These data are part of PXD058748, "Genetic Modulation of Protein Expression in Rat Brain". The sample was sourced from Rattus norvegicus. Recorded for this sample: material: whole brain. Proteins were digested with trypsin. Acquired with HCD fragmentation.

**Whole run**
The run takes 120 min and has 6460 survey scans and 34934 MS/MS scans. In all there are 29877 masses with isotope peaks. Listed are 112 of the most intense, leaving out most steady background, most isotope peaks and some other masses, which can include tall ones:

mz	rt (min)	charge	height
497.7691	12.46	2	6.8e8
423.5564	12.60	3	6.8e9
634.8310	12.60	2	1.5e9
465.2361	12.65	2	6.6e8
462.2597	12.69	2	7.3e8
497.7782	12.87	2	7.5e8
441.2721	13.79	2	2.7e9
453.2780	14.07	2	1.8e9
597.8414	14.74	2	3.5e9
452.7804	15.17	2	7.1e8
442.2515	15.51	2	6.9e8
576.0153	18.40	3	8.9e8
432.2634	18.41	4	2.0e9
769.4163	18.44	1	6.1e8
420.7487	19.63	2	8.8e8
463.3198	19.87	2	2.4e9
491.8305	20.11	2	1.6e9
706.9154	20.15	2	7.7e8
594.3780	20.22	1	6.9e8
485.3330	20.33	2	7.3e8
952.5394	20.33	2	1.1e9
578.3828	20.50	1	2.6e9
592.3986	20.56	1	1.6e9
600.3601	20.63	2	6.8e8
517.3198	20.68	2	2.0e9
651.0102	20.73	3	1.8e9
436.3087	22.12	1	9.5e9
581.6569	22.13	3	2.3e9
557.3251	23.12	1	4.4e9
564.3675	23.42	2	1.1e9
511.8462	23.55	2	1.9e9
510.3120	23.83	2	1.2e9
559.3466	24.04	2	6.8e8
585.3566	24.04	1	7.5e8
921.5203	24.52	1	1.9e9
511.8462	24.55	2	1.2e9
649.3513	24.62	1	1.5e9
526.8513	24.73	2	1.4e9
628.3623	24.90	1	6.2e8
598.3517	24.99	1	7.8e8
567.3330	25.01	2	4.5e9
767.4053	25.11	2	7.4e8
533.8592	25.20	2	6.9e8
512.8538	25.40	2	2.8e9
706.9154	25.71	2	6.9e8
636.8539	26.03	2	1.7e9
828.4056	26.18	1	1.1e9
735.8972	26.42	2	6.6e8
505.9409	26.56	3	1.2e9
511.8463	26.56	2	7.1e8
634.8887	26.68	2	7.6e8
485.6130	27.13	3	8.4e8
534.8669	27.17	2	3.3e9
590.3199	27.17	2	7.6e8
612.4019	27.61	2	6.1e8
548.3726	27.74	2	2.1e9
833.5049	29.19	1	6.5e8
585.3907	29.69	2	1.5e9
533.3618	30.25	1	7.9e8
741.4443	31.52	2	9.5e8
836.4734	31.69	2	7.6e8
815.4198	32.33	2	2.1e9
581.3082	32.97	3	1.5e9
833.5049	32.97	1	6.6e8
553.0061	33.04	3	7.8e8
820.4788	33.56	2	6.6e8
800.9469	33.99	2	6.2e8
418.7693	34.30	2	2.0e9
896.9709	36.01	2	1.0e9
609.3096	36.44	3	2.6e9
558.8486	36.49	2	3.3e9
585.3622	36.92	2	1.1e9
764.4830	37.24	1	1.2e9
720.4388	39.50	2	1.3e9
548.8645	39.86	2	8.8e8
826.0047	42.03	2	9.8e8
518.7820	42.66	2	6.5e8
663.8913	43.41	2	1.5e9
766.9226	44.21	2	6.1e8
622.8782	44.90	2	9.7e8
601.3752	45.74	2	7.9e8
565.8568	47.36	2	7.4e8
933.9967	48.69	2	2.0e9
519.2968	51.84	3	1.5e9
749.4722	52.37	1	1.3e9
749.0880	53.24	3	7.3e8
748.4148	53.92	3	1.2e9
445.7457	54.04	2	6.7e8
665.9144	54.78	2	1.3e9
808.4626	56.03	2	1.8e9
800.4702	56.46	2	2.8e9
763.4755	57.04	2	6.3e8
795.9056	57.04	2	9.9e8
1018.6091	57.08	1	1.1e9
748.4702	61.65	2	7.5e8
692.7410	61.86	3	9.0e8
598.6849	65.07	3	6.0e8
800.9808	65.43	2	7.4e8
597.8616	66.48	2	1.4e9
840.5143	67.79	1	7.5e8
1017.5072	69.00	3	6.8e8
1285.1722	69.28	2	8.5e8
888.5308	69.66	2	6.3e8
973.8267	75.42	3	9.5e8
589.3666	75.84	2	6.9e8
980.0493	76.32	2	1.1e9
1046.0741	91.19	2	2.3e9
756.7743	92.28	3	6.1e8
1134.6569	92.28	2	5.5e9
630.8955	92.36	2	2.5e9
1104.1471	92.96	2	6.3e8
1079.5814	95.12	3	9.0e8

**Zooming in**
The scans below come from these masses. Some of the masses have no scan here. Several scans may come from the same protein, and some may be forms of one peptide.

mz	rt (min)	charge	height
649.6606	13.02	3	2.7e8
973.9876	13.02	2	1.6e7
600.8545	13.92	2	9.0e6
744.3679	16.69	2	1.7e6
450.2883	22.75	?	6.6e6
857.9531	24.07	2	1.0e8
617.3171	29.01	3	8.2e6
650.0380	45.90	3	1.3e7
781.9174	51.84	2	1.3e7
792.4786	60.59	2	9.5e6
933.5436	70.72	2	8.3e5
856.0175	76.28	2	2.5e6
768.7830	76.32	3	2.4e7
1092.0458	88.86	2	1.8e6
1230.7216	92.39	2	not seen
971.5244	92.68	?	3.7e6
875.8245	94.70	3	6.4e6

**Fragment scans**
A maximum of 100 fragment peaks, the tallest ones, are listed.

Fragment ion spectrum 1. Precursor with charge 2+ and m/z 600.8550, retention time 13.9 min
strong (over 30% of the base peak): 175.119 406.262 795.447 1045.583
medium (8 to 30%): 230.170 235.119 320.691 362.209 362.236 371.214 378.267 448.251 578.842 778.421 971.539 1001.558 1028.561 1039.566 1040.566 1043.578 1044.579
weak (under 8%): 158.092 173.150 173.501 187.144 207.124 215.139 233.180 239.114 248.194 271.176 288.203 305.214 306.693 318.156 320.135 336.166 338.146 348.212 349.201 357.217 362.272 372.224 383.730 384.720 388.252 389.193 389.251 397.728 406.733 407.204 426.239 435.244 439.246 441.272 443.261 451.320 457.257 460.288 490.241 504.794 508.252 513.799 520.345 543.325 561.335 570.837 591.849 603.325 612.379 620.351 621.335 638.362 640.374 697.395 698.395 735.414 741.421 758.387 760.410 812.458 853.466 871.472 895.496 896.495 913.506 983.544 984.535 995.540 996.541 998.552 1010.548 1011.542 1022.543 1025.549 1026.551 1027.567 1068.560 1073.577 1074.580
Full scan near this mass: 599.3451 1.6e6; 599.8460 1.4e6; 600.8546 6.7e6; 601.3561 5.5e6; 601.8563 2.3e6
Candidate sequences:
1. (+304.21)-TPHTATLR, probability 0.99
Fragment annotation: 158.092 is y1-NH3+; 175.119 is y1+; 271.176 is y2-NH3+; 288.203 is y2+; 305.214 is tag ion; 318.156 is internal-PHT-H2O; 336.166 is internal-PHT; 362.209 is b4-H2O++; 371.214 is b4++; 372.224 is y3-NH3+; 378.267 is a1+; 389.251 is y3+; 397.728 is b5-H2O++; 406.262 is b1+; 406.733 is b5++; 407.204 is internal-PHTA; 443.261 is y4-NH3+; 448.251 is b6-H2O++; 457.257 is b6++; 460.288 is y4+; 504.794 is b7-H2O++; 508.252 is internal-PHTAT; 513.799 is b7++; 543.325 is y5-H2O+; 561.335 is y5+; 591.849 is parent-H2O++; 612.379 is a3+; 621.335 is internal-PHTATL; 640.374 is b3+; 698.395 is y6+; 741.421 is b4+; 778.421 is y7-NH3+; 795.447 is y7+; 812.458 is b5+; 895.496 is b6-H2O+; 913.506 is b6+

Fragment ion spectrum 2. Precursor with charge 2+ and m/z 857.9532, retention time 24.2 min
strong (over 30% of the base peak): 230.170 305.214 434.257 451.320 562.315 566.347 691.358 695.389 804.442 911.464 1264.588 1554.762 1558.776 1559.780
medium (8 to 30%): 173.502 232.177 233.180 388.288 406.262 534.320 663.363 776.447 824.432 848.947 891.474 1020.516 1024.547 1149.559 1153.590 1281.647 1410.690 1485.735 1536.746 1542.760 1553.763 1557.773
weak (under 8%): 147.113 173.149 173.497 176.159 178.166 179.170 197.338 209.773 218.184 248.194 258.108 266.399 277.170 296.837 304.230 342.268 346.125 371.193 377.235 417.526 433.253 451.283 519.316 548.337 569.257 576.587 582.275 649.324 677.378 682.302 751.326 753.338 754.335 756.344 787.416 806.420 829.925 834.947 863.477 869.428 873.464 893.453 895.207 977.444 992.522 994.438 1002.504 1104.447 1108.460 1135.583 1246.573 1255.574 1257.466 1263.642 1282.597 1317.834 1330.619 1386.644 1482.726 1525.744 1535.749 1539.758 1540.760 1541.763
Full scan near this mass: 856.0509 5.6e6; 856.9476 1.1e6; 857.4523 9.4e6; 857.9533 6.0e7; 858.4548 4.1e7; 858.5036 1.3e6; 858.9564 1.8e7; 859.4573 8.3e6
Candidate sequences:
1. (+304.21)-EQELSEEDK(+304.21), probability 0.99
Fragment annotation: 258.108 is internal-QE; 305.214 is tag ion; 346.125 is internal-SEE; 371.193 is internal-QEL; 406.262 is a1+; 434.257 is b1+; 451.320 is y1+; 534.320 is a2+; 548.337 is y2-H2O+; 562.315 is b2+; 566.347 is y2+; 663.363 is a3+; 677.378 is y3-H2O+; 691.358 is b3+; 695.389 is y3+; 776.447 is a4+; 787.416 is b4-NH3+; 804.442 is b4+; 806.420 is y4-H2O+; 824.432 is y4+; 848.947 is parent-H2O++; 863.477 is a5+; 873.464 is b5-H2O+; 891.474 is b5+; 893.453 is y5-H2O+; 911.464 is y5+; 992.522 is a6+; 1002.504 is b6-H2O+; 1020.516 is b6+; 1024.547 is y6+; 1135.583 is y7-H2O+; 1149.559 is b7+; 1153.590 is y7+; 1246.573 is b8-H2O+; 1263.642 is y8-H2O+; 1264.588 is b8+; 1281.647 is y8+

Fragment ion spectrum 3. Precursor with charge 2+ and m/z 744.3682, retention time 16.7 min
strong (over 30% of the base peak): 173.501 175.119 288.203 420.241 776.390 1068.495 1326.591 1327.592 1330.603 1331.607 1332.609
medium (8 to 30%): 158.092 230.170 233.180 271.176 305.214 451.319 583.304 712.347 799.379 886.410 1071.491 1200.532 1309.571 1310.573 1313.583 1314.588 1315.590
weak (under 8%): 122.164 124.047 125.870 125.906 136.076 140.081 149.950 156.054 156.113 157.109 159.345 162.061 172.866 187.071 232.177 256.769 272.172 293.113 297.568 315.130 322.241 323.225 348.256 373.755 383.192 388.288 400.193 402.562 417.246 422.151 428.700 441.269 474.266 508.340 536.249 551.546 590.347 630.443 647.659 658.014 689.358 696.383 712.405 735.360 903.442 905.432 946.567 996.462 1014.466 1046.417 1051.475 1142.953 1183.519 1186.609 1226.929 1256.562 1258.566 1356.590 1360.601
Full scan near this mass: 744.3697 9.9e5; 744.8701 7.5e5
Candidate sequences:
1. (+304.21)-DYESSQGEIR, probability 0.99
Fragment annotation: 136.076 is immonium Y; 157.109 is y1-H2O+; 158.092 is y1-NH3+; 175.119 is y1+; 187.071 is internal-GE; 271.176 is y2-NH3+; 288.203 is y2+; 293.113 is internal-YE; 305.214 is tag ion; 315.130 is internal-QGE; 417.246 is y3+; 420.241 is b1+; 474.266 is y4+; 583.304 is b2+; 689.358 is y6+; 712.347 is b3+; 735.360 is parent-H2O++; 776.390 is y7+; 799.379 is b4+; 886.410 is b5+; 905.432 is y8+; 996.462 is b6-H2O+; 1014.466 is b6+; 1051.475 is y9-NH3+; 1068.495 is y9+; 1071.491 is b7+; 1200.532 is b8+

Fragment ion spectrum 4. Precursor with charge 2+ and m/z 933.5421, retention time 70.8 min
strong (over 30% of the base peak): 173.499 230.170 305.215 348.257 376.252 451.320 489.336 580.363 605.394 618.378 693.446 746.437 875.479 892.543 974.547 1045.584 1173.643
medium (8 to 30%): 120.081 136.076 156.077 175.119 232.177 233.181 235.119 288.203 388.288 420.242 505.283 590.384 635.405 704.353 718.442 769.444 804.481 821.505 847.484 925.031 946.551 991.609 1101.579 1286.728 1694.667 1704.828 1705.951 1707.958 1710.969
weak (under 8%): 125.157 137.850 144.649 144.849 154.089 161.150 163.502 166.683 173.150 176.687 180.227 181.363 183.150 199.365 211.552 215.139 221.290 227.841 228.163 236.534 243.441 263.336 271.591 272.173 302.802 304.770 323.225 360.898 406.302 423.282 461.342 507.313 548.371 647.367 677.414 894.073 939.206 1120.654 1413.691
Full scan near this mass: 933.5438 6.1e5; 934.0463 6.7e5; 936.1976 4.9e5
Candidate sequences:
1. (+304.21)-ALEQEVAQLEK(+304.21), probability 0.99
Fragment annotation: 305.215 is tag ion; 348.257 is a1+; 376.252 is b1+; 451.320 is y1+; 461.342 is a2+; 489.336 is b2+; 580.363 is y2+; 590.384 is a3+; 618.378 is b3+; 693.446 is y3+; 718.442 is a4+; 746.437 is b4+; 804.481 is y4-NH3+; 821.505 is y4+; 847.484 is a5+; 875.479 is b5+; 892.543 is y5+; 925.031 is parent-NH3++; 946.551 is a6+; 974.547 is b6+; 991.609 is y6+; 1045.584 is b7+; 1120.654 is y7+; 1173.643 is b8+; 1286.728 is b9+

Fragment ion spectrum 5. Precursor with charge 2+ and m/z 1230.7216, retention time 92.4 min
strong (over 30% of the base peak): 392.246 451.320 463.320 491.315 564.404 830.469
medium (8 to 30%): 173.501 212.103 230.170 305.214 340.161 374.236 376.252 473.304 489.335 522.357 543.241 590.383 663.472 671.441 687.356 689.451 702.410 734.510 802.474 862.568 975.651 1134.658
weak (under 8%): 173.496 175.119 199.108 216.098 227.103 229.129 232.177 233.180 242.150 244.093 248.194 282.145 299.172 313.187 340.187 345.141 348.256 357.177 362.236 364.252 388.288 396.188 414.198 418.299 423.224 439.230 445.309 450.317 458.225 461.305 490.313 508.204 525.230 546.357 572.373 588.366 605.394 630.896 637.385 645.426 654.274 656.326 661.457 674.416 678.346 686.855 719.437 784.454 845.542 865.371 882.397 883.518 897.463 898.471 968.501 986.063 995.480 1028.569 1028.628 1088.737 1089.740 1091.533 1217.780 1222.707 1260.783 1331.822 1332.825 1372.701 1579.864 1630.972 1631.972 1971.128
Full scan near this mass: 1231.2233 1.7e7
Candidate sequences:
1. (+304.21)-SVPNQPTTNEILQAVLK(+304.21), probability 0.99
Fragment annotation: 199.108 is internal-PT; 212.103 is internal-PN; 216.098 is internal-TN; 242.150 is internal-LQ; 244.093 is internal-NE; 299.172 is internal-QAV; 305.214 is tag ion; 313.187 is internal-LQA; 340.161 is internal-PNQ; 345.141 is internal-TNE; 357.177 is internal-NEI; 364.252 is a1+; 392.246 is b1+; 414.198 is internal-PTTN; 439.230 is internal-VPNQ; 451.320 is y1+; 458.225 is internal-TNEI; 463.320 is a2+; 473.304 is b2-H2O+; 491.315 is b2+; 543.241 is internal-PTTNE; 564.404 is y2+; 588.366 is b3+; 656.326 is internal-PTTNEI; 663.472 is y3+; 674.416 is a4+; 702.410 is b4+; 734.510 is y4+; 802.474 is a5+; 830.469 is b5+; 845.542 is y5-NH3+; 862.568 is y5+; 975.651 is y6+; 1028.569 is b7+; 1088.737 is y7+; 1089.740 is y7+ isotope; 1217.780 is y8+; 1331.822 is y9+; 1332.825 is y9+ isotope; 1372.701 is b10+; 1630.972 is y12+

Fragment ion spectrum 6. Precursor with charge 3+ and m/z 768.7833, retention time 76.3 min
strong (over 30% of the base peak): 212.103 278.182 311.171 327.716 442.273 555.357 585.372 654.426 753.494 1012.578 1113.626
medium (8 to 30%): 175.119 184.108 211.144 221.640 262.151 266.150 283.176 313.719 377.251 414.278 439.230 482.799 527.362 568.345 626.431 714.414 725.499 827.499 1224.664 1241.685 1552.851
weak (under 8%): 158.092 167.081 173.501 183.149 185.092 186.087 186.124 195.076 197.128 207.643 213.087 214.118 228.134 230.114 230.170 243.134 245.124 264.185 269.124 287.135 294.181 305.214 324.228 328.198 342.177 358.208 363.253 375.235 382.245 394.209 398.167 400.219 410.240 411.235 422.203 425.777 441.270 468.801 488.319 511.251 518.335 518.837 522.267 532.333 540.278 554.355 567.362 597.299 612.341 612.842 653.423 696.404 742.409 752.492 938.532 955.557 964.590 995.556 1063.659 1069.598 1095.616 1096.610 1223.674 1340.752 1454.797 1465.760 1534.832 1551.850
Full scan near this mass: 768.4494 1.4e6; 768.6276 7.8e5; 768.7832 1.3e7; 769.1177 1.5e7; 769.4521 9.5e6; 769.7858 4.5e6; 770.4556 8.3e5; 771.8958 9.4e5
Candidate sequences:
1. (+304.21)-HLVVPNVQTGQLEPLLSR, probability 0.99
Fragment annotation: 158.092 is y1-NH3+; 175.119 is y1+; 183.149 is internal-PL-CO; 184.108 is internal-PN-CO; 186.087 is internal-GQ; 186.124 is internal-NV-CO; 197.128 is internal-VP; 211.144 is internal-PL; 212.103 is internal-PN; 214.118 is internal-NV; 221.640 is b1++; 228.134 is internal-VQ; 230.114 is internal-QT; 243.134 is internal-LE; 245.124 is y2-NH3+; 262.151 is y2+; 269.124 is internal-QTG-H2O; 278.182 is b2++; 287.135 is internal-QTG; 305.214 is tag ion; 311.171 is internal-VPN; 324.228 is internal-PLL; 327.716 is b3++; 342.177 is internal-NVQ; 358.208 is y3-NH3+; 375.235 is y3+; 377.251 is b4++; 400.219 is internal-TGQL; 410.240 is internal-VVPN; 414.278 is a1+; 425.777 is b5++; 439.230 is internal-PNVQ; 442.273 is b1+; 482.799 is b6++; 488.319 is y4+; 527.362 is a2+; 532.333 is b7++; 540.278 is internal-PNVQT; 555.357 is b2+; 567.362 is y5-H2O+; 568.345 is y5-NH3+; 585.372 is y5+; 597.299 is internal-PNVQTG; 612.341 is y11-H2O++; 612.842 is y11-H2O++ isotope; 626.431 is a3+; 654.426 is b3+; 696.404 is y6-H2O+; 714.414 is y6+; 725.499 is a4+; 753.494 is b4+; 827.499 is y7+; 938.532 is y8-NH3+; 955.557 is y8+; 964.590 is b6+; 995.556 is y9-NH3+; 1012.578 is y9+; 1063.659 is b7+; 1095.616 is y10-H2O+; 1096.610 is y10-NH3+; 1113.626 is y10+; 1223.674 is y11-H2O+; 1224.664 is y11-NH3+; 1241.685 is y11+; 1340.752 is y12+; 1454.797 is y13+; 1534.832 is y14-NH3+; 1551.850 is y14+; 1552.851 is y14+ isotope

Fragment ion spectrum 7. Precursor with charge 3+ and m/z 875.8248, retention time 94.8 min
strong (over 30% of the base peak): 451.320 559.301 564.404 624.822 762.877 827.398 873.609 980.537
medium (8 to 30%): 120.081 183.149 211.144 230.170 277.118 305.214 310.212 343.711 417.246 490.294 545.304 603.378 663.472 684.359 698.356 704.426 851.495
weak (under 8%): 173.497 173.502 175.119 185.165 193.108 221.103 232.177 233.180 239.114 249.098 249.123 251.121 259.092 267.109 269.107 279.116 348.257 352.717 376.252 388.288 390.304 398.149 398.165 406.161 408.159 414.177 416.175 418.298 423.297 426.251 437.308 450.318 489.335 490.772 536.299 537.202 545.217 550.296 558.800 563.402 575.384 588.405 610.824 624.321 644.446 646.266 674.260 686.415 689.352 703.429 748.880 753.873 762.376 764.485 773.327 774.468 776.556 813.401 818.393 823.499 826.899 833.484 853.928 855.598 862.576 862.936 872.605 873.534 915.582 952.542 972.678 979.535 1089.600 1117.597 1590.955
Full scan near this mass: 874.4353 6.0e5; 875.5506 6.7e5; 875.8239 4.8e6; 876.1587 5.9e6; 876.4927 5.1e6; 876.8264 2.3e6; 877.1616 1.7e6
Candidate sequences:
1. (+304.21)-ANITFEHMFEEVPIVIK(+304.21), probability 0.99
Fragment annotation: 120.081 is immonium F; 183.149 is internal-PI-CO; 211.144 is internal-PI; 239.114 is internal-EH-CO; 249.098 is internal-EH-H2O; 249.123 is internal-TF; 251.121 is internal-MF-CO; 259.092 is internal-EE; 267.109 is internal-EH; 269.107 is internal-HM; 277.118 is internal-FE; 279.116 is internal-MF; 305.214 is tag ion; 310.212 is internal-VPI; 348.257 is a1+; 376.252 is b1+; 398.149 is internal-EHM; 406.161 is internal-FEE; 408.159 is internal-MFE; 414.177 is internal-FEH; 416.175 is internal-HMF; 423.297 is internal-PIVI; 437.308 is y5++; 451.320 is y1+; 490.294 is b2+; 537.202 is internal-MFEE; 545.217 is internal-FEHM; 550.296 is b7-H2O++; 559.301 is b7++; 564.404 is y2+; 575.384 is a3+; 603.378 is b3+; 624.822 is b8++; 663.472 is y3+; 686.415 is b4-H2O+; 689.352 is b9-H2O++; 698.356 is b9++; 704.426 is b4+; 753.873 is b10-H2O++; 762.877 is b10++; 776.556 is y4+; 818.393 is b11-H2O++; 823.499 is a5+; 827.398 is b11++; 833.484 is b5-H2O+; 851.495 is b5+; 873.609 is y5+; 952.542 is a6+; 972.678 is y6+; 980.537 is b6+; 1089.600 is a7+; 1117.597 is b7+

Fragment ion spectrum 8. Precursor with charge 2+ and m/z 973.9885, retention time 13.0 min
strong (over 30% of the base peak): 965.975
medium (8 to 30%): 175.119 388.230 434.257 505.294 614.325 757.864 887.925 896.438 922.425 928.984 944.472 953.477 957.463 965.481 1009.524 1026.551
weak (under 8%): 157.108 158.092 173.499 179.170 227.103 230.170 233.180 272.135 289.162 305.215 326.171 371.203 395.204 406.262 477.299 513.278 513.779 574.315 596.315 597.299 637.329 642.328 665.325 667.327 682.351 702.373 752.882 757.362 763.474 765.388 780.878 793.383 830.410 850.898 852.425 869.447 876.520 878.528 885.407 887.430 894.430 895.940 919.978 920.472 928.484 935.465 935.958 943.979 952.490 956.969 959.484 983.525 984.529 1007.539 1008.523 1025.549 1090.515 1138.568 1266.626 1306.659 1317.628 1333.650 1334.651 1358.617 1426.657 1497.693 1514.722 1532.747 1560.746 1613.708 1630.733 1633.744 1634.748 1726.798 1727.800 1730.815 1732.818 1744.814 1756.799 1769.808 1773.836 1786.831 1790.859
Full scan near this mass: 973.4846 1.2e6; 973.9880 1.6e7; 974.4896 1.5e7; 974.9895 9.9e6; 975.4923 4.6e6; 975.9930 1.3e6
Candidate sequences:
1. (+304.21)-EAC(+57.02)QEPASRPEVNR, probability 0.99
Fragment annotation: 157.108 is y1-H2O+; 158.092 is y1-NH3+; 175.119 is y1+; 272.135 is y2-NH3+; 289.162 is y2+; 305.215 is tag ion; 326.171 is internal-PEV; 371.203 is y3-NH3+; 388.230 is y3+; 406.262 is a1+; 434.257 is b1+; 477.299 is a2+; 505.294 is b2+; 513.278 is y9++; 513.779 is y9++ isotope; 596.315 is y5-H2O+; 597.299 is y5-NH3+; 614.325 is y5+; 637.329 is a3+; 665.325 is b3+; 667.327 is b9++; 757.362 is y13++; 765.388 is a4+; 793.383 is b4+; 894.430 is a5+; 922.425 is b5+; 965.481 is parent-NH3++; 1007.539 is y9-H2O+; 1008.523 is y9-NH3+; 1025.549 is y9+; 1090.515 is b7+; 1333.650 is b9+; 1334.651 is b9+ isotope

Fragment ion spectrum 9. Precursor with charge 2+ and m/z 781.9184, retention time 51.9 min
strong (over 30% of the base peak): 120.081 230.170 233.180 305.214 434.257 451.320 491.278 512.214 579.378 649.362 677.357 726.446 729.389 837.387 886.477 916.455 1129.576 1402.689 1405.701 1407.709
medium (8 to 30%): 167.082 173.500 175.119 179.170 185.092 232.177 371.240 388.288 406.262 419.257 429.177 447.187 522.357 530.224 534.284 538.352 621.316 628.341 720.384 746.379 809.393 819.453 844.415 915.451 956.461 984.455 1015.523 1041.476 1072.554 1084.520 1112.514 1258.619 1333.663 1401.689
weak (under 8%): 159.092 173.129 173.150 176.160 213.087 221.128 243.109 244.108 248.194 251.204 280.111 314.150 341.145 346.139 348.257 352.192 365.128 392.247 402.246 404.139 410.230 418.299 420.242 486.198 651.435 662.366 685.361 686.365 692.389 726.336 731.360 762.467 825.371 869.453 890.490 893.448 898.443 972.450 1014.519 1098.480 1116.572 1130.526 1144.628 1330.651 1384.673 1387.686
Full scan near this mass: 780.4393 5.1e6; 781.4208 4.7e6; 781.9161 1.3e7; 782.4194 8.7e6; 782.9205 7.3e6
Candidate sequences:
1. (+304.21)-EGWC(+57.02)FGAK(+304.21), probability 0.99
Fragment annotation: 120.081 is immonium F; 159.092 is immonium W; 244.108 is internal-GW; 305.214 is tag ion; 365.128 is internal-C(+57.02)FG; 404.139 is internal-GWC(+57.02); 406.262 is a1+; 434.257 is b1+; 451.320 is y1+; 491.278 is b2+; 522.357 is y2+; 579.378 is y3+; 649.362 is a3+; 677.357 is b3+; 726.446 is y4+; 809.393 is a4+; 837.387 is b4+; 869.453 is y5-NH3+; 886.477 is y5+; 956.461 is a5+; 984.455 is b5+; 1041.476 is b6+; 1072.554 is y6+; 1084.520 is a7+; 1112.514 is b7+; 1129.576 is y7+

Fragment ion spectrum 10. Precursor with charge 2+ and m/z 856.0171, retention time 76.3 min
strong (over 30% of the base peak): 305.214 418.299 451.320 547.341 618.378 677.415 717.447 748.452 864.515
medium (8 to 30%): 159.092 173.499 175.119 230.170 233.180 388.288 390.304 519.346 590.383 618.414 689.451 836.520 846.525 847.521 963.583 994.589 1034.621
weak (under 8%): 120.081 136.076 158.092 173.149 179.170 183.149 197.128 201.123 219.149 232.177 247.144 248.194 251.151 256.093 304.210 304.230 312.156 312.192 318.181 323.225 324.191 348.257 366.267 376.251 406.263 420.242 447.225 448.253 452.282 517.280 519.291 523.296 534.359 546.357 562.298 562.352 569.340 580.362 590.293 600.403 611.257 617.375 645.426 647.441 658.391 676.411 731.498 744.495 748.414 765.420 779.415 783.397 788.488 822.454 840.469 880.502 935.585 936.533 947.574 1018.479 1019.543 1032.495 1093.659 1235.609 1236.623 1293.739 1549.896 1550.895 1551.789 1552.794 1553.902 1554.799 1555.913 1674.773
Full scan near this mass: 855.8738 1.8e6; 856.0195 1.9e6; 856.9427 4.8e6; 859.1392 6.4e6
Candidate sequences:
1. (+304.21)-LEAVFVAPEK(+304.21), probability 0.99
Fragment annotation: 120.081 is immonium F; 219.149 is internal-VF-CO; 247.144 is internal-VF; 305.214 is tag ion; 318.181 is internal-AVF; 390.304 is a1+; 418.299 is b1+; 447.225 is internal-EAVF; 451.320 is y1+; 519.346 is a2+; 547.341 is b2+; 562.352 is y2-H2O+; 580.362 is y2+; 590.383 is a3+; 618.378 is b3+; 677.415 is y3+; 689.451 is a4+; 717.447 is b4+; 748.452 is y4+; 836.520 is a5+; 847.521 is y5+; 864.515 is b5+; 935.585 is a6+; 963.583 is b6+; 994.589 is y6+; 1034.621 is b7+; 1093.659 is y7+; 1293.739 is y9+

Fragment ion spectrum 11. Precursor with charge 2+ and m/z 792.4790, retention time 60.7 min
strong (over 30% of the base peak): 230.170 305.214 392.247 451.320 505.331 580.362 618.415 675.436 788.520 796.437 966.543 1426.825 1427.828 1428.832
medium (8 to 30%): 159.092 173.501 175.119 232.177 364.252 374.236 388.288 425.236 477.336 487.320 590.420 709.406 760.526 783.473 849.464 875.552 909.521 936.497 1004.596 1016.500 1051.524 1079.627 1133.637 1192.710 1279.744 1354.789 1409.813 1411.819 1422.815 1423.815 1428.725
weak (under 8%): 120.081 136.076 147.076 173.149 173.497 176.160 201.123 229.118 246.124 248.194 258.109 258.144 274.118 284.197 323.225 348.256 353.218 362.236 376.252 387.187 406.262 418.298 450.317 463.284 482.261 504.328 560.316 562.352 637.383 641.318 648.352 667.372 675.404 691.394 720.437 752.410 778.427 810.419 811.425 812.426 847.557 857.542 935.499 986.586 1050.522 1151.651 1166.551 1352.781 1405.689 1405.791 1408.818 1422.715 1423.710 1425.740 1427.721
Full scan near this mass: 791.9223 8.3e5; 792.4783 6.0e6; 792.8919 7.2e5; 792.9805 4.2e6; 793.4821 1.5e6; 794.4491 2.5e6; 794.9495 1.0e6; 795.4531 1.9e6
Candidate sequences:
1. (+304.21)-SLLGLSEEK(+304.21), probability 0.99
Fragment annotation: 201.123 is internal-LS; 258.144 is internal-GLS; 284.197 is internal-LLG; 305.214 is tag ion; 364.252 is a1+; 387.187 is internal-GLSE; 392.247 is b1+; 451.320 is y1+; 477.336 is a2+; 487.320 is b2-H2O+; 505.331 is b2+; 562.352 is y2-H2O+; 580.362 is y2+; 590.420 is a3+; 618.415 is b3+; 675.436 is b4+; 691.394 is y3-H2O+; 709.406 is y3+; 760.526 is a5+; 778.427 is y4-H2O+; 783.473 is parent-H2O++; 788.520 is b5+; 796.437 is y4+; 847.557 is a6+; 857.542 is b6-H2O+; 875.552 is b6+; 909.521 is y5+; 966.543 is y6+; 986.586 is b7-H2O+; 1004.596 is b7+; 1079.627 is y7+; 1133.637 is b8+; 1192.710 is y8+
Probably mixed in: (+304.21)-LDDFVETGNIR (2+, m/z 791.92): 175.119 is y1+; 560.316 is y5+; 648.352 is b3+; 935.499 is y8+; 1050.522 is y9+

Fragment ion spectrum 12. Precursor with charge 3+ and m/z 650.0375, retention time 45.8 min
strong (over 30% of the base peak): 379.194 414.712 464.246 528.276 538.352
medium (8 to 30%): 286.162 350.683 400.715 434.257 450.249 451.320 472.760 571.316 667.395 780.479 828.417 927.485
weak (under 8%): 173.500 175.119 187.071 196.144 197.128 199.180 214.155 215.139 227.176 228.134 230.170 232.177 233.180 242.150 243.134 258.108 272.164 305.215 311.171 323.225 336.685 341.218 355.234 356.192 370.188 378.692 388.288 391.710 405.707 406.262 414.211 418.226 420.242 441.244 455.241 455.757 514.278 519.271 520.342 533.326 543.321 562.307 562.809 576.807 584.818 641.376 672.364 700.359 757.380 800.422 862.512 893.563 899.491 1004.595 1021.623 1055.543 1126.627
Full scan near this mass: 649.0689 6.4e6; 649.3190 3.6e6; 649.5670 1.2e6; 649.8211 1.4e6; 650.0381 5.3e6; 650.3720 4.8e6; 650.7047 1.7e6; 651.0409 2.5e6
Candidate sequences:
1. (+304.21)-EHEGAVQLLESK(+304.21), probability 0.99
Fragment annotation: 187.071 is internal-EG; 199.180 is internal-LL-CO; 214.155 is internal-QL-CO; 215.139 is internal-LE-CO; 227.176 is internal-LL; 228.134 is internal-VQ; 242.150 is internal-QL; 243.134 is internal-LE; 258.108 is internal-EGA; 286.162 is b2++; 305.215 is tag ion; 341.218 is internal-VQL; 350.683 is b3++; 355.234 is internal-QLL; 356.192 is internal-GAVQ; 370.188 is b4-H2O++; 379.194 is b4++; 405.707 is b5-H2O++; 406.262 is a1+; 414.712 is b5++; 434.257 is b1+; 451.320 is y1+; 455.241 is b6-H2O++; 464.246 is b6++; 519.271 is b7-H2O++; 520.342 is y2-H2O+; 528.276 is b7++; 538.352 is y2+; 543.321 is a2+; 571.316 is b2+; 584.818 is b8++; 667.395 is y3+; 672.364 is a3+; 700.359 is b3+; 757.380 is b4+; 780.479 is y4+; 800.422 is a5+; 828.417 is b5+; 893.563 is y5+; 899.491 is a6+; 927.485 is b6+; 1004.595 is y6-NH3+; 1021.623 is y6+; 1055.543 is b7+

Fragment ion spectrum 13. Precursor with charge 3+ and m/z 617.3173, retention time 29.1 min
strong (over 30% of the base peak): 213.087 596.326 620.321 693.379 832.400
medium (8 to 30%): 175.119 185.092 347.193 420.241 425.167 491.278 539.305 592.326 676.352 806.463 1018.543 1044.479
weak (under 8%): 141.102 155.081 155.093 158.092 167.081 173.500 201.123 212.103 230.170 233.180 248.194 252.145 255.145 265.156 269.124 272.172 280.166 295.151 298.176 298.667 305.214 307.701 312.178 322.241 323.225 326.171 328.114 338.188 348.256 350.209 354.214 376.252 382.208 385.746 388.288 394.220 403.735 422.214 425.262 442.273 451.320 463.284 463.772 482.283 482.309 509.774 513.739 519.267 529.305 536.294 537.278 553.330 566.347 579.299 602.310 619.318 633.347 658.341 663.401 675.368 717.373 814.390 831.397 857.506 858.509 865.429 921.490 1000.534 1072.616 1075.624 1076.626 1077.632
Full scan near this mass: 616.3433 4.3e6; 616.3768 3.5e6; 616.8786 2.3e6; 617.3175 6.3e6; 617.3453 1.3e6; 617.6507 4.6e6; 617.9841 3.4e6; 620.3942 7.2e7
Candidate sequences:
1. (+304.21)-DAEPDPDLPGGGLHR, probability 0.99
Fragment annotation: 155.081 is internal-PG; 158.092 is y1-NH3+; 175.119 is y1+; 185.092 is internal-PD-CO; 212.103 is internal-PGG; 213.087 is internal-PD; 269.124 is internal-PGGG; 295.151 is y2-NH3+; 298.667 is y6++; 305.214 is tag ion; 312.178 is y2+; 326.171 is internal-PDL; 328.114 is internal-DPD; 347.193 is y7++; 382.208 is internal-PGGGL; 403.735 is y8++; 420.241 is b1+; 425.167 is internal-PDPD; 425.262 is y3+; 463.284 is a2+; 482.283 is y4+; 491.278 is b2+; 509.774 is y10++; 519.267 is internal-PGGGLH; 539.305 is y5+; 579.299 is y6-NH3+; 592.326 is a3+; 596.326 is y6+; 602.310 is b3-H2O+; 620.321 is b3+; 676.352 is y7-NH3+; 693.379 is y7+; 717.373 is b4+; 806.463 is y8+; 814.390 is b5-H2O+; 832.400 is b5+; 921.490 is y9+; 1000.534 is y10-H2O+; 1018.543 is y10+; 1044.479 is b7+

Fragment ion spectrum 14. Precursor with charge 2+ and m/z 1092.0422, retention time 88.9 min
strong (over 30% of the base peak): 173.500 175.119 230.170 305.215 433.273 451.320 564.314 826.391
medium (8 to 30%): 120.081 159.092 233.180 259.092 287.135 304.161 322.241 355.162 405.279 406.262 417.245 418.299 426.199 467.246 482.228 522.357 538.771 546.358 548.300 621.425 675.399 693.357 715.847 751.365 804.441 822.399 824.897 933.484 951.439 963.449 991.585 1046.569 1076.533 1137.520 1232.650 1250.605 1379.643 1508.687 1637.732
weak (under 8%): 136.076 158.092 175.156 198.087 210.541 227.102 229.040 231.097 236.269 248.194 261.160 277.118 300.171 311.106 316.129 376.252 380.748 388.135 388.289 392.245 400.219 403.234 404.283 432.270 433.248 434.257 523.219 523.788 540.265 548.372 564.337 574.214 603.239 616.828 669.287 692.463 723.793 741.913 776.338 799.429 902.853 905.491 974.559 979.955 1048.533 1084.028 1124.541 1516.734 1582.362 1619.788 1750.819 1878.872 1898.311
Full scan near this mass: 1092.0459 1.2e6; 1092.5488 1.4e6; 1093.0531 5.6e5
Candidate sequences:
1. (+304.21)-QIEEELWEEEFIER, probability 0.99
Fragment annotation: 120.081 is immonium F; 158.092 is y1-NH3+; 159.092 is immonium W; 175.119 is y1+; 287.135 is y2-NH3+; 304.161 is y2+; 305.215 is tag ion; 388.135 is internal-EEE; 400.219 is y3-NH3+; 405.279 is a1+; 417.245 is y3+; 433.273 is b1+; 546.358 is b2+; 564.314 is y4+; 574.214 is internal-WEEE; 675.399 is b3+; 693.357 is y5+; 804.441 is b4+; 822.399 is y6+; 905.491 is a5+; 933.484 is b5+; 951.439 is y7+; 1046.569 is b6+; 1137.520 is y8+; 1232.650 is b7+; 1250.605 is y9+; 1379.643 is y10+; 1508.687 is y11+; 1619.788 is b10+; 1637.732 is y12+; 1750.819 is y13+

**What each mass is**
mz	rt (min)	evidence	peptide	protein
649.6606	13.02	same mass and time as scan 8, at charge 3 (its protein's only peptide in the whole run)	(+304.21)-EAC(+57.02)QEPASRPEVNR	Prrt2 (rests on one peptide)
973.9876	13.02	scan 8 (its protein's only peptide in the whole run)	(+304.21)-EAC(+57.02)QEPASRPEVNR	Prrt2 (rests on one peptide)
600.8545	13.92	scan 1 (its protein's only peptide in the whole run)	(+304.21)-TPHTATLR	Gars1 (rests on one peptide)
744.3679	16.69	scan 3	(+304.21)-DYESSQGEIR	Uaca
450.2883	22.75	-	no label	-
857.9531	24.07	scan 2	(+304.21)-EQELSEEDK(+304.21)	Psmd2
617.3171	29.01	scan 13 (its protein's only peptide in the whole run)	(+304.21)-DAEPDPDLPGGGLHR	Zfp593 (rests on one peptide)
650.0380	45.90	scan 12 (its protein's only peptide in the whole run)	(+304.21)-EHEGAVQLLESK(+304.21)	Rimbp2 (rests on one peptide)
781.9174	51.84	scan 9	(+304.21)-EGWC(+57.02)FGAK(+304.21)	Prodh
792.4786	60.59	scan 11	(+304.21)-SLLGLSEEK(+304.21)	Cracd
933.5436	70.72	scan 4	(+304.21)-ALEQEVAQLEK(+304.21)	Ccdc88c
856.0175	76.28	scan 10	(+304.21)-LEAVFVAPEK(+304.21)	Uaca
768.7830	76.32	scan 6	(+304.21)-HLVVPNVQTGQLEPLLSR	Prodh
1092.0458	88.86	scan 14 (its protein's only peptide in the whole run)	(+304.21)-QIEEELWEEEFIER	Paip2 (rests on one peptide)
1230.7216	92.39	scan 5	(+304.21)-SVPNQPTTNEILQAVLK(+304.21)	Ecpas
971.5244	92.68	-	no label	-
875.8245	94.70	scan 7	(+304.21)-ANITFEHMFEEVPIVIK(+304.21)	Eif3h

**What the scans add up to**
- Scans 3 and 10: 2 peptides of Uveal autoantigen with coiled-coil domains and ankyrin repeats (Uaca, A6J551). These scans cover residues 658-667 and 798-807 of its 1408 residues.
- Scans 6 and 9: 2 peptides of Proline dehydrogenase (Prodh, F1MAR6). These scans cover residues 356-373 and 459-466 of its 626 residues.